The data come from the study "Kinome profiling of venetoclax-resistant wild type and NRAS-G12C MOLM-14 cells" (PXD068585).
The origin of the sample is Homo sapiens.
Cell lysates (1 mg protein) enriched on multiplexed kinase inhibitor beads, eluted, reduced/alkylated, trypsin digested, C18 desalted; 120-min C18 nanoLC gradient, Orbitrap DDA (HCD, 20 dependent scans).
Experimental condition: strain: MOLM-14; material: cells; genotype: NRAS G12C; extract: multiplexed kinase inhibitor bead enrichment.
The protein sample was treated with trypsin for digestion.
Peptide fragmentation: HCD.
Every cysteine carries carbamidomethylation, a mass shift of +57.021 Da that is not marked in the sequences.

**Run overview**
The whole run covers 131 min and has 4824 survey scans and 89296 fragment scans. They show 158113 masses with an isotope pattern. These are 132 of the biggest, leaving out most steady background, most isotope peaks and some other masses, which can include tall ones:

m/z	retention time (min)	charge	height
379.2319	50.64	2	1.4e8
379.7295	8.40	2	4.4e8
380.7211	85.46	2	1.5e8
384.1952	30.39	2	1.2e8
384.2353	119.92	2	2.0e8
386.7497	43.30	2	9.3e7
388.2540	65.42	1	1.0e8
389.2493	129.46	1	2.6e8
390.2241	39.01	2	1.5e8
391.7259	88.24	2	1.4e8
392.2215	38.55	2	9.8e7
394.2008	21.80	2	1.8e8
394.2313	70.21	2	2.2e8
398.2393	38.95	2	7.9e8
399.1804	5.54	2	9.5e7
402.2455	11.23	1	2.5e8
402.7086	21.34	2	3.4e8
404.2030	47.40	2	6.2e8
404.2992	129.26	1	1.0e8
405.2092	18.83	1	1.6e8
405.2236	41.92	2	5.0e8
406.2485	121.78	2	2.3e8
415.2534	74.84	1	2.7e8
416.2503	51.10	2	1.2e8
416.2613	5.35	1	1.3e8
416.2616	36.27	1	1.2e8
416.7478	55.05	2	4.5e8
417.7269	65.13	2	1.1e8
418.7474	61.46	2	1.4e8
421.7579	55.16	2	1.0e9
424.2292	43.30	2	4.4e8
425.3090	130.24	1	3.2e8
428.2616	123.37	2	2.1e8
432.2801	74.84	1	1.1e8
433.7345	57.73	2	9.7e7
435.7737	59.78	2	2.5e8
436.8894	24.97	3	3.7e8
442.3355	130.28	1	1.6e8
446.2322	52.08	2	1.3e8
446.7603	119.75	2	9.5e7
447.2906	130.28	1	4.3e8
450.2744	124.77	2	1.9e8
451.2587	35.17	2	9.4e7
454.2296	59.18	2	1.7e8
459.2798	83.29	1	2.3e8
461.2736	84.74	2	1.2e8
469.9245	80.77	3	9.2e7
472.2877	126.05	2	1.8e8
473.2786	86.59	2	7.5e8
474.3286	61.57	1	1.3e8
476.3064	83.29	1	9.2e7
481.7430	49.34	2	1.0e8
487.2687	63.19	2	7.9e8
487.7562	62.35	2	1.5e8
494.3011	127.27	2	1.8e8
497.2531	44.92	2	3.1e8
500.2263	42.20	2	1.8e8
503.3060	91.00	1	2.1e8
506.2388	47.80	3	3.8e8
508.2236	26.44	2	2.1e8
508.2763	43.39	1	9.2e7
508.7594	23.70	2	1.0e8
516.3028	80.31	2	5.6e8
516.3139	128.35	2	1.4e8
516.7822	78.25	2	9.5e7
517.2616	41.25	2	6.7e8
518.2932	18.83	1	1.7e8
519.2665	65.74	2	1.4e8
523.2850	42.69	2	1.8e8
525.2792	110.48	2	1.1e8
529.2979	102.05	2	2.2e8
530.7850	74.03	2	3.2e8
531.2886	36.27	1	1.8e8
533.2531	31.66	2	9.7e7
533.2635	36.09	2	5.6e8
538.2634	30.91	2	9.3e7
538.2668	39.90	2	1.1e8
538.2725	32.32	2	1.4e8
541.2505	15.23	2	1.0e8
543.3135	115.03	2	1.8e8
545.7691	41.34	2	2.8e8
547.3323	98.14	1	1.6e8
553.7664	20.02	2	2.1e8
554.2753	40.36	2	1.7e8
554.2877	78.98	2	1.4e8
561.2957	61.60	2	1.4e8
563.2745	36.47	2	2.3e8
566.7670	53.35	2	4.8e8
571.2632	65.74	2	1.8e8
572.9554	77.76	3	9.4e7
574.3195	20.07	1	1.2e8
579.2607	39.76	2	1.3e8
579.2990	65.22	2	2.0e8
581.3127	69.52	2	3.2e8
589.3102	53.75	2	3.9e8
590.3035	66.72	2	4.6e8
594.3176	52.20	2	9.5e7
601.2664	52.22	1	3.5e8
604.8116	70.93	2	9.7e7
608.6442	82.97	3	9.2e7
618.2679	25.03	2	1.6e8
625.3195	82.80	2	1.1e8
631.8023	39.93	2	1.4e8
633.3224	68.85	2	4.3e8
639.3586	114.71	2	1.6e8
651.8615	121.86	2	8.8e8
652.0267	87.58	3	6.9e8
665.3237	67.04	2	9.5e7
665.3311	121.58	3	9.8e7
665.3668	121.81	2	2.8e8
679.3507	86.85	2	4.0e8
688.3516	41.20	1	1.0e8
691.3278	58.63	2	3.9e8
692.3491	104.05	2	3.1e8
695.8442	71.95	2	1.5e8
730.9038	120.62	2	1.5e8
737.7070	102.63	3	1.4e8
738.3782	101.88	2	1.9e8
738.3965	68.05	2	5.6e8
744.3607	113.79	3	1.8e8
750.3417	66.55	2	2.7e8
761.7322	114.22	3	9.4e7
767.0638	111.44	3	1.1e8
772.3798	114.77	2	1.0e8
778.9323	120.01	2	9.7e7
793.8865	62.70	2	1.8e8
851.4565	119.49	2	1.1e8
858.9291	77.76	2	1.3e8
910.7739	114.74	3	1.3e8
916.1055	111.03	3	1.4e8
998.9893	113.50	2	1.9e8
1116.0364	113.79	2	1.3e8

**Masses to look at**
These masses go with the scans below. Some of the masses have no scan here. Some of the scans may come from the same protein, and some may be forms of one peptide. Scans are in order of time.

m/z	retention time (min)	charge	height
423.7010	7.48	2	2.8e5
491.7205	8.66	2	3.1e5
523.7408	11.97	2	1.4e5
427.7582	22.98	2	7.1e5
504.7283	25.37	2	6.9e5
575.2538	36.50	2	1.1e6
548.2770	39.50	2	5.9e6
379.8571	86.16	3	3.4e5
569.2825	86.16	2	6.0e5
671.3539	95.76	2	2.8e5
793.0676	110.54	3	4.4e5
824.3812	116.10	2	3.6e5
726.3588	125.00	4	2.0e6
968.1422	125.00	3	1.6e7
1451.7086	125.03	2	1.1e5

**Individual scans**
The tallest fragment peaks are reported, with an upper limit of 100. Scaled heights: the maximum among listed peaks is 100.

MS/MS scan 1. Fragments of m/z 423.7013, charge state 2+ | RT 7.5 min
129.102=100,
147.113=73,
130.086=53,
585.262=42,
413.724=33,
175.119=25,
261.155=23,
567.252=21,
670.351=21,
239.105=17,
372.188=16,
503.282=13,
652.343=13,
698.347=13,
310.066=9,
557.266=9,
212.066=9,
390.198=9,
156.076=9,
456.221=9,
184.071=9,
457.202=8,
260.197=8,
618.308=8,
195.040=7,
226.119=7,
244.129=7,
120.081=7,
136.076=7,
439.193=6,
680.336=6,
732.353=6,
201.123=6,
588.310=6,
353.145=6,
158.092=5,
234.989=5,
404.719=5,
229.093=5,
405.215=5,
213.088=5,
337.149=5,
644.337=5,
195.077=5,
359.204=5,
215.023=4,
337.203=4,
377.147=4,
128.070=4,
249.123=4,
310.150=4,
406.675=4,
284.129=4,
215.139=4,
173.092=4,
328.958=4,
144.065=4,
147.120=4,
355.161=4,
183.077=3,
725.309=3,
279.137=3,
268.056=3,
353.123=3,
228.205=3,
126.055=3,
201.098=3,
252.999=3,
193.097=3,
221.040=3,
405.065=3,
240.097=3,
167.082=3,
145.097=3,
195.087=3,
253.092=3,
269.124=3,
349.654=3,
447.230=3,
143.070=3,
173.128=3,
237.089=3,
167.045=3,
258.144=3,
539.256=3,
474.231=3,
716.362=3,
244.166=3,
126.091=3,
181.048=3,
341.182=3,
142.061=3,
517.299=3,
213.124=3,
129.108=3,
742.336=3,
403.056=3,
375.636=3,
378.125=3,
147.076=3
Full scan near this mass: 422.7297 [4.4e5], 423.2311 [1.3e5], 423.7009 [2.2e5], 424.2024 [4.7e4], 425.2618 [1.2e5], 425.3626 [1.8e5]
Proposed sequence: NNDLENK
Confidence in the match: secure, 99%
Other possibilities: none found
Protein: Keratin, type I cytoskeletal 9 (KRT9, P35527) (or a close relative), a common contaminant
Assignments: y1-H2O at 129.102 | y1 at 147.113 | y1-NH3 at 130.086 | y2 at 261.155 | y3-H2O at 372.188 | y4 at 503.282 | b2-NH3 at 212.066 | y3 at 390.198 | b4 at 457.202 | y5 at 618.308 | y2-NH3 at 244.129 | b4-H2O at 439.193 | y6 at 732.353 | b2 at 229.093 | a2 at 201.098

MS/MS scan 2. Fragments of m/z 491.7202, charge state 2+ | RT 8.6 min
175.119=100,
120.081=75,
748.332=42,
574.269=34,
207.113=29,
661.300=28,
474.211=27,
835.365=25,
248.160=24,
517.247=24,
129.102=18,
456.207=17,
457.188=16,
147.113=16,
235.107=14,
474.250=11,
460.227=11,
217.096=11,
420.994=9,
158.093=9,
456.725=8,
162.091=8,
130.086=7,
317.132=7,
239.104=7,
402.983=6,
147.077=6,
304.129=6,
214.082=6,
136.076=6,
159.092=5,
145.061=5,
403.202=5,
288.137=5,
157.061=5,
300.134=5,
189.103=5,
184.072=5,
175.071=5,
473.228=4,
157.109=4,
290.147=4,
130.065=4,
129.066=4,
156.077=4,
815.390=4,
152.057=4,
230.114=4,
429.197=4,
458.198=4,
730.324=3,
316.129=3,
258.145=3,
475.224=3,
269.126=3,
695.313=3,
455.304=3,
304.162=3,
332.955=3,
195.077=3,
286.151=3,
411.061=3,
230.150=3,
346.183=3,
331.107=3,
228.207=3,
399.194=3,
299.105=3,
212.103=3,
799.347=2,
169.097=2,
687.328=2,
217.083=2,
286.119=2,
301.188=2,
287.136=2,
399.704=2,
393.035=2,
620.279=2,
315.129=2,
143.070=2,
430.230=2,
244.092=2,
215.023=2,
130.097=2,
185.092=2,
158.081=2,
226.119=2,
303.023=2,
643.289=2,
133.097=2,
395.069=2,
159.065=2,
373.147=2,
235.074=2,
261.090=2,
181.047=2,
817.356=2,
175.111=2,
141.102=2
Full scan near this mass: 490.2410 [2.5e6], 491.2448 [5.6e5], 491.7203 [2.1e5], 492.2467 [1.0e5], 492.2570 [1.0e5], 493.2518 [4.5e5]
Proposed sequence: FSSSGGGGGGGR
Confidence in the match: secure, 99%
Other possibilities: none found
Protein: Keratin, type I cytoskeletal 9 (KRT9, P35527) (or a close relative), a common contaminant
Assignments: y1 at 175.119 | Imm-F at 120.081 | y10 at 748.332 | y8 at 574.269 | a2 at 207.113 | y9 at 661.300 | y11 at 835.365 | y7 at 517.247 | b2 at 235.107 | y6 at 460.227 | b2-H2O at 217.096 | y1-NH3 at 158.093 | internal SS-CO at 147.077 | b3-H2O at 304.129 | internal SG at 145.061 | y5 at 403.202 | internal SS-H2O at 157.061 | internal SS at 175.071 | y1-H2O at 157.109 | y10-H2O at 730.324 | y4 at 346.183 | y9-H2O at 643.289 | y11-H2O at 817.356

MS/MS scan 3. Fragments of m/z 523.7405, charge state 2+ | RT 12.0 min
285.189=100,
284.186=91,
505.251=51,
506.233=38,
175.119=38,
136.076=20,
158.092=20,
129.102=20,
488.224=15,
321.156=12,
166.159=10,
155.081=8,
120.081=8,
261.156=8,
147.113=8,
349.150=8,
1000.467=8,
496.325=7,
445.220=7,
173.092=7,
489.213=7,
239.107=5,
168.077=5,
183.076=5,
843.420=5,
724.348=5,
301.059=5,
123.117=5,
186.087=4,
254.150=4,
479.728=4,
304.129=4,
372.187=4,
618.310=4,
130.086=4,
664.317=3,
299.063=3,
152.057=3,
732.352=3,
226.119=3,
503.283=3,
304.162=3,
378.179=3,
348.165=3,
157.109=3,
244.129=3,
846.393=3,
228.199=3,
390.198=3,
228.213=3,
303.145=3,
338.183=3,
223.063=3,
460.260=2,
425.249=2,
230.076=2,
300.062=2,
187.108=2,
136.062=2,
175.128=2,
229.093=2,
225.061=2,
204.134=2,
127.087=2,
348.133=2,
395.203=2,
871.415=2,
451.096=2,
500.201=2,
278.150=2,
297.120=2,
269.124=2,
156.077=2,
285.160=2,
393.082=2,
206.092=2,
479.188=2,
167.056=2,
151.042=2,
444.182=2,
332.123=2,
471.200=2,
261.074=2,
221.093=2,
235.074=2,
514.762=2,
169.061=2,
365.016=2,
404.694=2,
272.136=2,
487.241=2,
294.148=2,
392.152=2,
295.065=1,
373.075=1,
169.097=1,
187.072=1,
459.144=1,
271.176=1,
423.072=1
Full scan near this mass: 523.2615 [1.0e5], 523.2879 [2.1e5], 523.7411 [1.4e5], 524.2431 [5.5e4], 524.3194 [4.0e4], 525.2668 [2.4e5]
Against scan 1, this peptide measures about 200.08 Da heavier. Shared peaks include that scan's y1, y2, y3, y4, y5 and y6.
Proposed sequence: EANNDLENK
Confidence in the match: probable, 90%
Other possibilities: none found
Protein: Keratin, type I cytoskeletal 9 (KRT9, P35527) (or a close relative), a common contaminant
Assignments: y1-H2O at 129.102 | y2 at 261.156 | y1 at 147.113 | a2 at 173.092 | b2-H2O at 183.076 | y3-H2O at 372.187 | y5 at 618.310 | y1-NH3 at 130.086 | y6 at 732.352 | y4 at 503.283 | y2-NH3 at 244.129 | y7 at 846.393 | y3 at 390.198 | b3-H2O at 297.120

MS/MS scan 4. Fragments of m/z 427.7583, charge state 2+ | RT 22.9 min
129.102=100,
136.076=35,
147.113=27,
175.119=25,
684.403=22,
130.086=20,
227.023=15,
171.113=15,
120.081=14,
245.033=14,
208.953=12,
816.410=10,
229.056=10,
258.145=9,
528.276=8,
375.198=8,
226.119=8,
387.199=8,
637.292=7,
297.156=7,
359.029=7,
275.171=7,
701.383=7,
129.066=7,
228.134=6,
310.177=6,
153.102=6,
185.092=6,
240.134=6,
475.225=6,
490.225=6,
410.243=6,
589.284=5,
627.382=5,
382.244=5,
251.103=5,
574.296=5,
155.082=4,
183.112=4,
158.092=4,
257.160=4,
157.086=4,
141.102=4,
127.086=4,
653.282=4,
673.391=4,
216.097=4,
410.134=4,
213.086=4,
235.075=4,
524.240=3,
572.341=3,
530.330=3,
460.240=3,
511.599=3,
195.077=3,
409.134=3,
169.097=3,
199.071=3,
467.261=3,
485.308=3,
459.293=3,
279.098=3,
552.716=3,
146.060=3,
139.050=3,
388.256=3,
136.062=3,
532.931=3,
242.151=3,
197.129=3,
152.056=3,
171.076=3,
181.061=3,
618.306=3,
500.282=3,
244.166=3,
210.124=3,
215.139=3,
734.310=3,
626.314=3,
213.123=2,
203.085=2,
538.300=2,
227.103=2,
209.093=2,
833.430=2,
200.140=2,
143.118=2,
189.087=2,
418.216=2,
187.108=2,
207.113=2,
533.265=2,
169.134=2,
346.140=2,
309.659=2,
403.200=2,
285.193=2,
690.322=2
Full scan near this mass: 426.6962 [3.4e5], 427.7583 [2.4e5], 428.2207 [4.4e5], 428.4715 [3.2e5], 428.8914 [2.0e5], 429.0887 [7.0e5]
Proposed sequence: (ac)-KGPAAIQK
Confidence in the match: probable, 90%
Other possibilities: none found
Protein: Keratin, type I cytoskeletal 9 (KRT9, P35527) (or a close relative), a common contaminant
Assignments: y1-H2O at 129.102 | y1 at 147.113 | y7 at 684.403 | y1-NH3 at 130.086 | b1 at 171.113 | y2-NH3 at 258.145 | internal GPA at 226.119 | internal GPAA at 297.156 | y2 at 275.171 | b2 at 228.134 | internal PAA at 240.134 | y6 at 627.382 | y2-H2O at 257.160 | y5 at 530.330 | b5 at 467.261 | y4 at 459.293 | y3 at 388.256 | b2-H2O at 210.124 | a2 at 200.140 | a1 at 143.118

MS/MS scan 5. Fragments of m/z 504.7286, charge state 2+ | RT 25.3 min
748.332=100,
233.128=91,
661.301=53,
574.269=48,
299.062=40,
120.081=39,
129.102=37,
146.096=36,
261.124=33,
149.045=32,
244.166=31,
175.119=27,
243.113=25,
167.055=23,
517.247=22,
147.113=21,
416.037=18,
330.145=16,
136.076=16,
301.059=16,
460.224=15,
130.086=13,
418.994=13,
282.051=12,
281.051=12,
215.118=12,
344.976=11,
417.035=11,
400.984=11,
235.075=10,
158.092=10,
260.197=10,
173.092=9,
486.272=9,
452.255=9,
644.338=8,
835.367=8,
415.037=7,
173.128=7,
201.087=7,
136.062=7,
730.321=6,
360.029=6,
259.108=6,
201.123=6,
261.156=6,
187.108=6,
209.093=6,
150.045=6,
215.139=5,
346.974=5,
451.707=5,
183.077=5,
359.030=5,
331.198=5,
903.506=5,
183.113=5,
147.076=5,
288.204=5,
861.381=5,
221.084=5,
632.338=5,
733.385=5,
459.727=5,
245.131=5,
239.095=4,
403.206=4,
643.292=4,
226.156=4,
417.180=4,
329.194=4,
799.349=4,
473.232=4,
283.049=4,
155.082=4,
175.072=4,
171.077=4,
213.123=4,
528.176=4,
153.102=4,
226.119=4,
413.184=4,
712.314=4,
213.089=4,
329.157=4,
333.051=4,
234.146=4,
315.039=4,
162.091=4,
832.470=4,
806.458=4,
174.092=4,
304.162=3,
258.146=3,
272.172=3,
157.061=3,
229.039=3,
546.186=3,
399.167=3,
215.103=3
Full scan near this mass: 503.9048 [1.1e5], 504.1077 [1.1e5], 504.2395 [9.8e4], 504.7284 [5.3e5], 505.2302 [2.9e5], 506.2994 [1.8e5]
Against scan 2, this peptide measures about 26.02 Da heavier. The peaks in common include scan 2's y1, y5, y6, y7, y8, y9, y10 and y11. Moved by the same mass: scan 2's b2 to 261.124.
Proposed sequence: (+26)-FSSSGGGGGGGR
Confidence in the match: probable, 85%
Other possibilities: none found
Protein: Keratin, type I cytoskeletal 9 (KRT9, P35527) (or a close relative), a common contaminant
Assignments: y10 at 748.332 | a2 at 233.128 | y9 at 661.301 | y8 at 574.269 | Imm-F at 120.081 | a1 at 146.096 | b2 at 261.124 | y1 at 175.119 | b2-H2O at 243.113 | y7 at 517.247 | b3-H2O at 330.145 | y6 at 460.224 | y1-NH3 at 158.092 | y11 at 835.367 | y10-H2O at 730.321 | internal SS-CO at 147.076 | y5 at 403.206 | y9-H2O at 643.292 | b4-H2O at 417.180 | internal SS at 175.072 | y4-NH3 at 329.157 | b1 at 174.092 | internal SS-H2O at 157.061

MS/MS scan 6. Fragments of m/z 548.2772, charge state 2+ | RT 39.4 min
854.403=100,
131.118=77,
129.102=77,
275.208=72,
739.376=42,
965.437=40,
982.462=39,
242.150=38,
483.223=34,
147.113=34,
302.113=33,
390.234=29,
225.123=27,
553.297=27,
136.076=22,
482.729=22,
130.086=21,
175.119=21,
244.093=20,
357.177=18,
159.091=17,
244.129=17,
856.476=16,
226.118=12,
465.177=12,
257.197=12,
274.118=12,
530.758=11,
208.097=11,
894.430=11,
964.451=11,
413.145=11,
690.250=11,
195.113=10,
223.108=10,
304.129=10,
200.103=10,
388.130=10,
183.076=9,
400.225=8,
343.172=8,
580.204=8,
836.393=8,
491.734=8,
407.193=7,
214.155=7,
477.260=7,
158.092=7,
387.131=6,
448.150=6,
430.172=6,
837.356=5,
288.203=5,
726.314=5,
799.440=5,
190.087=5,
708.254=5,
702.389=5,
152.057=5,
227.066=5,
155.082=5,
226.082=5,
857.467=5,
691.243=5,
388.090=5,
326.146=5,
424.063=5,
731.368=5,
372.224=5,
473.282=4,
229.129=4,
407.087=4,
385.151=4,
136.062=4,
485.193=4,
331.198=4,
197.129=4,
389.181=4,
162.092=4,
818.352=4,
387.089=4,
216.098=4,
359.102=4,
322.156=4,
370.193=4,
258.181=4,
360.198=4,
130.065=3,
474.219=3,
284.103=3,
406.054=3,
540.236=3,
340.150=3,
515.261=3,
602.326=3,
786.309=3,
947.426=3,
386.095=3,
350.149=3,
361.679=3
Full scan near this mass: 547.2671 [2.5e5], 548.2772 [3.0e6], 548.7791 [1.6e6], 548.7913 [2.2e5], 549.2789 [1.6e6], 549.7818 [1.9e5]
Proposed sequence: IQDWYDKK
Confidence in the match: secure, 99%
Other possibilities: none found
Protein: Keratin, type I cytoskeletal 9 (KRT9, P35527) (or a close relative), a common contaminant
Assignments: y6 at 854.403 | y1-H2O at 129.102 | y2 at 275.208 | y5 at 739.376 | y7-NH3 at 965.437 | y7 at 982.462 | b2 at 242.150 | y7-NH3 2+ at 483.223 | y1 at 147.113 | internal DW at 302.113 | y3 at 390.234 | b2-NH3 at 225.123 | y4 at 553.297 | Imm-Y at 136.076 | y7-H2O 2+ at 482.729 | y1-NH3 at 130.086 | internal QD at 244.093 | b3 at 357.177 | Imm-W at 159.091 | internal DK at 244.129 | internal DWY at 465.177 | y2-H2O at 257.197 | internal DW-CO at 274.118 | y7-H2O at 964.451 | internal DWYD at 580.204 | y6-H2O at 836.393 | y7 2+ at 491.734 | internal YDK at 407.193 | a2 at 214.155 | internal QDW at 430.172 | y3-H2O at 372.224 | internal QD-CO at 216.098 | internal WY-CO at 322.156 | y5 2+ at 370.193 | y2-NH3 at 258.181 | b3-NH3 at 340.150 | internal WY at 350.149 | y5-NH3 2+ at 361.679

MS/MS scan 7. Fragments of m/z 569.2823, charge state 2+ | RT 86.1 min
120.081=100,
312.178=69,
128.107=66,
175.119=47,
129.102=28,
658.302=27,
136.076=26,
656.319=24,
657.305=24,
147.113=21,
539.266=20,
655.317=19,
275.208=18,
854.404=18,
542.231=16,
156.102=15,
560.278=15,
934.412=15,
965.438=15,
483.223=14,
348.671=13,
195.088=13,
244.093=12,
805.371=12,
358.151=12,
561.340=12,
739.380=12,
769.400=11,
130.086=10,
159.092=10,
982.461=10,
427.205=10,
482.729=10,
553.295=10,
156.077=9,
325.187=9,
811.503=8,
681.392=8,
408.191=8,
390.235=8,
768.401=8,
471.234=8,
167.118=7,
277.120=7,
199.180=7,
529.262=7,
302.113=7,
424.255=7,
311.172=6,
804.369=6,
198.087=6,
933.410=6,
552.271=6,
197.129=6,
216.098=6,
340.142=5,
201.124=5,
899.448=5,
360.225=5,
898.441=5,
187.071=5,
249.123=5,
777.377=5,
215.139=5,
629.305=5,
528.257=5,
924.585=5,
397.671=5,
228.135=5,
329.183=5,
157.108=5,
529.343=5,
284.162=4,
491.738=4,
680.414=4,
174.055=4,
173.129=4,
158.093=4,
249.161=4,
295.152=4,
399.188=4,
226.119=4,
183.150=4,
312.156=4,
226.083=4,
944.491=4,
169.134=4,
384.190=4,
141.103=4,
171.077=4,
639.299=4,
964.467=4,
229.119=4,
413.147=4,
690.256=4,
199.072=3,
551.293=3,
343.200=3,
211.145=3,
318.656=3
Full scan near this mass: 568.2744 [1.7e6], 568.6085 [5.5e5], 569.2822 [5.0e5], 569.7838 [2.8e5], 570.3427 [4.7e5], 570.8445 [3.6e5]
Against scan 6, the neutral mass is about 42.01 Da heavier. The peaks in common include scan 6's y1, y2, y3, y4, y5, y6, y7 and y7 2+. Moved by the same mass: scan 6's b2 to 284.162, b3 to 399.188.
Proposed sequence: (ac)-IQDWYDKK
Confidence in the match: probable, 90%
Other possibilities: none found
Protein: Keratin, type I cytoskeletal 9 (KRT9, P35527) (or a close relative), a common contaminant
Assignments: a1 at 128.107 | y1-H2O at 129.102 | Imm-Y at 136.076 | y1 at 147.113 | y2 at 275.208 | y6 at 854.404 | b1 at 156.102 | p-H2O 2+ at 560.278 | y7-NH3 at 965.438 | y7-NH3 2+ at 483.223 | y5 at 739.380 | y1-NH3 at 130.086 | Imm-W at 159.092 | y7 at 982.461 | y7-H2O 2+ at 482.729 | y4 at 553.295 | y3 at 390.235 | b2 at 284.162 | y7 2+ at 491.738 | b3 at 399.188

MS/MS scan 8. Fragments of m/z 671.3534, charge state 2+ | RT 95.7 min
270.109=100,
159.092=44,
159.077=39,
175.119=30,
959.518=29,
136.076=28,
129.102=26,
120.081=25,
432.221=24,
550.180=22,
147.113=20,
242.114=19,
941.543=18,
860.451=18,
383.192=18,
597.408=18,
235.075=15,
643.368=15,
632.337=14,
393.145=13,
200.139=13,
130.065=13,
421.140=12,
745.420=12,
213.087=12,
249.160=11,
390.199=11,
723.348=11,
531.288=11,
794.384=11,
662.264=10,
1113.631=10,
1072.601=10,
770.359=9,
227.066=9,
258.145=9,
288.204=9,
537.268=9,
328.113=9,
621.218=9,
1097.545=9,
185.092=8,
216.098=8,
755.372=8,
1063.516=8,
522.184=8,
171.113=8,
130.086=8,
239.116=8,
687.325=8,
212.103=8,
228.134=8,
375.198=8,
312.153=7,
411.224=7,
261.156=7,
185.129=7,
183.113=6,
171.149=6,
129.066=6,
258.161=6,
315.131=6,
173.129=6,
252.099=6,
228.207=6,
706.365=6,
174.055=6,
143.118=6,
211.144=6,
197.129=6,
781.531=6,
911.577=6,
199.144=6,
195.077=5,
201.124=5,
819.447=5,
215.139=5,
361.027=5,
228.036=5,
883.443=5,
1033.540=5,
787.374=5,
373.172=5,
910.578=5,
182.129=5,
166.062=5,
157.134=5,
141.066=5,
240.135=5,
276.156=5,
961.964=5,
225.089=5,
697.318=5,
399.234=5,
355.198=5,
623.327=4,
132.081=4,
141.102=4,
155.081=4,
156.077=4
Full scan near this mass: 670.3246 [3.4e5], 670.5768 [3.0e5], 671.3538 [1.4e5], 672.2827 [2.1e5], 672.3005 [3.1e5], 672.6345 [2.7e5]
Proposed sequence: (+26)-DQIVDLTVGNNK
Confidence in the match: probable, 85%
Other possibilities: none found
Protein: Keratin, type I cytoskeletal 9 (KRT9, P35527) (or a close relative), a common contaminant
Assignments: b2 at 270.109 | y9 at 959.518 | y1-H2O at 129.102 | y4 at 432.221 | y1 at 147.113 | a2 at 242.114 | y8 at 860.451 | b3 at 383.192 | y6 at 632.337 | y7 at 745.420 | y5 at 531.288 | y10 at 1072.601 | internal TVG at 258.145 | y1-NH3 at 130.086 | y3 at 375.198 | y2 at 261.156 | b2-H2O at 252.099 | internal TVG-H2O at 240.135 | a3 at 355.198

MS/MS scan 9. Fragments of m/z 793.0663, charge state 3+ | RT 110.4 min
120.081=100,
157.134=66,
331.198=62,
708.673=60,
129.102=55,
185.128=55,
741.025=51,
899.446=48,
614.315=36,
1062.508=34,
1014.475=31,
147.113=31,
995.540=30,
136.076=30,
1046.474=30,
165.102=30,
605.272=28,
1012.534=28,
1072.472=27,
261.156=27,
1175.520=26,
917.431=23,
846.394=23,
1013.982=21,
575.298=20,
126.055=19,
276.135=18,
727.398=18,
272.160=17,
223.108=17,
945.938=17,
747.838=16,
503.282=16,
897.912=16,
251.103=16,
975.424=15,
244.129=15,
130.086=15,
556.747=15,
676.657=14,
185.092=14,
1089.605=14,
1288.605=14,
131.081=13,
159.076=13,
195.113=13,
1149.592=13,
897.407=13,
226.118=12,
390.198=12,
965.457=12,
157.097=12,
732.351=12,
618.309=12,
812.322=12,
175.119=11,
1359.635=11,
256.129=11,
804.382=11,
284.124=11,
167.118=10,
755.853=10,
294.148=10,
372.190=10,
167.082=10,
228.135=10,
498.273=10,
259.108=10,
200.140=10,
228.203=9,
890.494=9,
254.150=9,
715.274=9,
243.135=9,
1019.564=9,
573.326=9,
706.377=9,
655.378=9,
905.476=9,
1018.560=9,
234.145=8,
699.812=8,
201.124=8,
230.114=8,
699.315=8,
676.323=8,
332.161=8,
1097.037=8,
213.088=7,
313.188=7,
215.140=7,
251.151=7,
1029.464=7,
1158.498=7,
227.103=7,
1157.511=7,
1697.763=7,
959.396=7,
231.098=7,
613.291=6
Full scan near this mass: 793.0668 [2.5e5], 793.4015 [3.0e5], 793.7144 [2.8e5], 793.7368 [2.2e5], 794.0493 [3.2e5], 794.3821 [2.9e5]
Compared with scan 3, this peptide measures about 1330.71 Da heavier. Shared peaks include that scan's y1, y2, y3, y4, y5, y6 and y7.
Proposed sequence: LASYLDKVQALEEANNDLENK
Confidence in the match: secure, 99%
Other possibilities: none found
Protein: Keratin, type I cytoskeletal 9 (KRT9, P35527) (or a close relative), a common contaminant
Assignments: a2 at 157.134 | y1-H2O at 129.102 | b2 at 185.128 | y1 at 147.113 | Imm-Y at 136.076 | y9 at 1046.474 | y2 at 261.156 | y10 at 1175.520 | y8 at 917.431 | y7 at 846.394 | b3 at 272.160 | y4 at 503.282 | y2-NH3 at 244.129 | y1-NH3 at 130.086 | y11 at 1288.605 | y2 2+ at 131.081 | y3 at 390.198 | y6 at 732.351 | y5 at 618.309 | y12 at 1359.635 | b2-H2O at 167.118 | y3-H2O at 372.190 | b8 at 890.494 | b3-H2O at 254.150 | b9 iso1 at 1019.564 | b9 at 1018.560 | y19 2+ at 1097.037 | internal QAL at 313.188 | y10-NH3 at 1158.498 | y10-H2O at 1157.511

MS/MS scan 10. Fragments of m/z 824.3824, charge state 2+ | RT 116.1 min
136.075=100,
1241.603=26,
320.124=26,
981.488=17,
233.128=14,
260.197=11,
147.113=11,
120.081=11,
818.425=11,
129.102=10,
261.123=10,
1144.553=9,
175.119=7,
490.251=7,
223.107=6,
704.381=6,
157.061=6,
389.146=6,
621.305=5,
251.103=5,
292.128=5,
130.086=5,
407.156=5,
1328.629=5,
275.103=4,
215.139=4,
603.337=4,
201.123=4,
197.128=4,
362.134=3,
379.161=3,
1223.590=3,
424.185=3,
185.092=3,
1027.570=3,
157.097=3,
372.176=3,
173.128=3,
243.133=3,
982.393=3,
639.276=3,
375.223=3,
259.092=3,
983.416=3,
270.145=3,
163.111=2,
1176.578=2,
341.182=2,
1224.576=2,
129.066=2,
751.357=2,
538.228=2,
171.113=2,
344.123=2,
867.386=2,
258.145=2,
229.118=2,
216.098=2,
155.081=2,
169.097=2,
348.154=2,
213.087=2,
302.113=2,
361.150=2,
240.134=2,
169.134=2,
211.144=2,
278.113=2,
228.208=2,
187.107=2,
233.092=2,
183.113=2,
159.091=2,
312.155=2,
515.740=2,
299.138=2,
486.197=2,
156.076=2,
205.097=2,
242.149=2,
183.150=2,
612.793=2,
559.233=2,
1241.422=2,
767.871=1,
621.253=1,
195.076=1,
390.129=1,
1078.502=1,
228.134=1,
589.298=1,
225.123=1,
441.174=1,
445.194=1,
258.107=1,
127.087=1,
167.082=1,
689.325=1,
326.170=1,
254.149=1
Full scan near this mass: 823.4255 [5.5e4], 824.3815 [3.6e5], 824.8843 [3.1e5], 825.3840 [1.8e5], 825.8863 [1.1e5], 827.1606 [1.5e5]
Proposed sequence: (ac)-NYSPYYNTIDDLK
Confidence in the match: probable, 90%
Other possibilities: none found
Protein: Keratin, type I cytoskeletal 9 (KRT9, P35527) (or a close relative), a common contaminant
Assignments: Imm-Y at 136.075 | y10 at 1241.603 | b2 at 320.124 | y8 at 981.488 | internal PY-CO at 233.128 | y2 at 260.197 | y1 at 147.113 | y7 at 818.425 | y1-H2O at 129.102 | internal PY at 261.123 | y9 at 1144.553 | y4 at 490.251 | internal YS-CO at 223.107 | y6 at 704.381 | b1 at 157.061 | b3-H2O at 389.146 | y10 2+ at 621.305 | internal YS at 251.103 | a2 at 292.128 | y1-NH3 at 130.086 | b3 at 407.156 | y11 at 1328.629 | internal TI at 215.139 | y5 at 603.337 | internal ID-CO at 201.123 | internal TI-H2O at 197.128 | a3 at 379.161 | y10-H2O at 1223.590 | internal PYY at 424.185 | internal SP at 185.092 | internal SP-CO at 157.097 | internal PYYNT at 639.276 | y3 at 375.223 | y10-NH3 at 1224.576 | a1 at 129.066 | internal PYYN at 538.228 | internal ID at 229.118 | internal NT at 216.098 | internal YSP at 348.154 | b2-H2O at 302.113 | internal YN at 278.113 | internal YS-H2O at 233.092 | b4-H2O at 486.197 | y10-NH3 2+ at 612.793 | b3-NH3 at 390.129 | internal YYN at 441.174 | internal TIDD at 445.194 | internal SP-H2O at 167.082

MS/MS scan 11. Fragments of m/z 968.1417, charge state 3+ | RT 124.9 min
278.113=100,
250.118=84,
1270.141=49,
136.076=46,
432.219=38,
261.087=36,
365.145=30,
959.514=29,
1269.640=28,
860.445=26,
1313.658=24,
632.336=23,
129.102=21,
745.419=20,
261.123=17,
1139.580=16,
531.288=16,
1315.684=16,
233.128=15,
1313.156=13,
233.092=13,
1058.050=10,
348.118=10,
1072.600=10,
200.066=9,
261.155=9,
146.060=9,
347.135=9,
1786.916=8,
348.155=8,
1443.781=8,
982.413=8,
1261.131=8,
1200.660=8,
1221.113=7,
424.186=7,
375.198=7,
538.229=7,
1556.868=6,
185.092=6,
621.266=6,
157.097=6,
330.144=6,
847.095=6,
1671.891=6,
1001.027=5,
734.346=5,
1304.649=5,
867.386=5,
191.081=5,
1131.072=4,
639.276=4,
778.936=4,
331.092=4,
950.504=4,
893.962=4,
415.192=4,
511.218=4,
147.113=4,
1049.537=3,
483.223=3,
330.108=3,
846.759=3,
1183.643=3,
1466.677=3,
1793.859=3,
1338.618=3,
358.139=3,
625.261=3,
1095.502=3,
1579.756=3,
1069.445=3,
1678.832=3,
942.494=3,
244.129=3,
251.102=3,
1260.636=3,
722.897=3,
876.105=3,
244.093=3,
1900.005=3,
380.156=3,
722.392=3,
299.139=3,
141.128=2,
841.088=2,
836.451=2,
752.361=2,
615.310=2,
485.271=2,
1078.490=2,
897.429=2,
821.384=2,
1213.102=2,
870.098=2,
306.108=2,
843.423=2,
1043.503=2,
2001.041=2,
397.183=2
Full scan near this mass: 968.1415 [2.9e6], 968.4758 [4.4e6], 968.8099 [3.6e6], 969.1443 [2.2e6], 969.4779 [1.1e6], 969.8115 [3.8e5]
Compared with scan 8, this peptide measures about 1560.71 Da heavier. Shared peaks include that scan's y3, y4, y5, y6, y7, y8, y9 and y10.
Proposed sequence: NYSPYYNTIDDLKDQIVDLTVGNNK
Confidence in the match: secure, 99%
Other possibilities: none found
Protein: Keratin, type I cytoskeletal 9 (KRT9, P35527) (or a close relative), a common contaminant
Assignments: b2 at 278.113 | a2 at 250.118 | y22 2+ iso1 at 1270.141 | Imm-Y at 136.076 | y4 at 432.219 | b2-NH3 at 261.087 | b3 at 365.145 | y9 at 959.514 | y22 2+ at 1269.640 | y8 at 860.445 | y23 2+ iso1 at 1313.658 | y6 at 632.336 | y1-H2O at 129.102 | y7 at 745.419 | internal PY at 261.123 | y20 2+ at 1139.580 | y5 at 531.288 | y12 at 1315.684 | internal PY-CO at 233.128 | y23 2+ at 1313.156 | internal YS-H2O at 233.092 | y19 2+ at 1058.050 | b3-NH3 at 348.118 | y10 at 1072.600 | y2 at 261.155 | b3-H2O at 347.135 | y16 at 1786.916 | internal YSP at 348.155 | y13 at 1443.781 | y22-NH3 2+ at 1261.131 | y11 at 1200.660 | y21 2+ at 1221.113 | internal PYY at 424.186 | y3 at 375.198 | internal PYYN at 538.229 | y14 at 1556.868 | internal SP at 185.092 | internal VG at 157.097 | internal YSP-H2O at 330.144 | y22 3+ iso1 at 847.095 | y15 at 1671.891 | y18 2+ at 1001.027 | y23-NH3 2+ at 1304.649 | y20-NH3 2+ at 1131.072 | internal PYYNT at 639.276 | y14 2+ at 778.936 | y17 2+ at 950.504 | y16 2+ at 893.962 | y4-NH3 at 415.192 | internal YSPY at 511.218 | y1 at 147.113 | y19-NH3 2+ at 1049.537 | y22 3+ at 846.759 | b5 at 625.261 | y9-NH3 at 942.494 | y2-NH3 at 244.129 | internal YS at 251.102 | y22-H2O 2+ at 1260.636 | y13 2+ iso1 at 722.897 | internal DQ at 244.093 | y17 at 1900.005 | y13 2+ at 722.392 | y15 2+ at 836.451 | internal PYYNTI at 752.361 | y6-NH3 at 615.310 | internal LKDQ at 485.271 | y8-NH3 at 843.423 | y18 at 2001.041

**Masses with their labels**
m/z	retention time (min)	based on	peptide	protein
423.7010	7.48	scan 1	NNDLENK	KRT9 (or a close relative), a contaminant
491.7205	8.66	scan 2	FSSSGGGGGGGR	KRT9 (or a close relative), a contaminant
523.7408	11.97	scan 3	EANNDLENK	KRT9 (or a close relative), a contaminant
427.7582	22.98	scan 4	(ac)-KGPAAIQK	KRT9 (or a close relative), a contaminant
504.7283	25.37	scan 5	(+26)-FSSSGGGGGGGR	KRT9 (or a close relative), a contaminant
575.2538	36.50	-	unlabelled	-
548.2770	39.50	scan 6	IQDWYDKK	KRT9 (or a close relative), a contaminant
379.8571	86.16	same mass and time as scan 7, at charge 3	(ac)-IQDWYDKK	KRT9 (or a close relative), a contaminant
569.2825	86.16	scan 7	(ac)-IQDWYDKK	KRT9 (or a close relative), a contaminant
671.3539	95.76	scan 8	(+26)-DQIVDLTVGNNK	KRT9 (or a close relative), a contaminant
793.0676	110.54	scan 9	LASYLDKVQALEEANNDLENK	KRT9 (or a close relative), a contaminant
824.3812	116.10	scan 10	(ac)-NYSPYYNTIDDLK	KRT9 (or a close relative), a contaminant
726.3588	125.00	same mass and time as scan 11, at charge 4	NYSPYYNTIDDLKDQIVDLTVGNNK	KRT9 (or a close relative), a contaminant
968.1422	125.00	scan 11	NYSPYYNTIDDLKDQIVDLTVGNNK	KRT9 (or a close relative), a contaminant
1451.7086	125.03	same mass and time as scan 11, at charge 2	NYSPYYNTIDDLKDQIVDLTVGNNK	KRT9 (or a close relative), a contaminant

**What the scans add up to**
- Scans 1, 2, 3, 4, 5, 6, 7, 8, 9, 10 and 11: 9 peptides of Keratin, type I cytoskeletal 9 (KRT9, P35527), a common contaminant. These scans cover residues 35-46 and 164-224 of its 623 residues.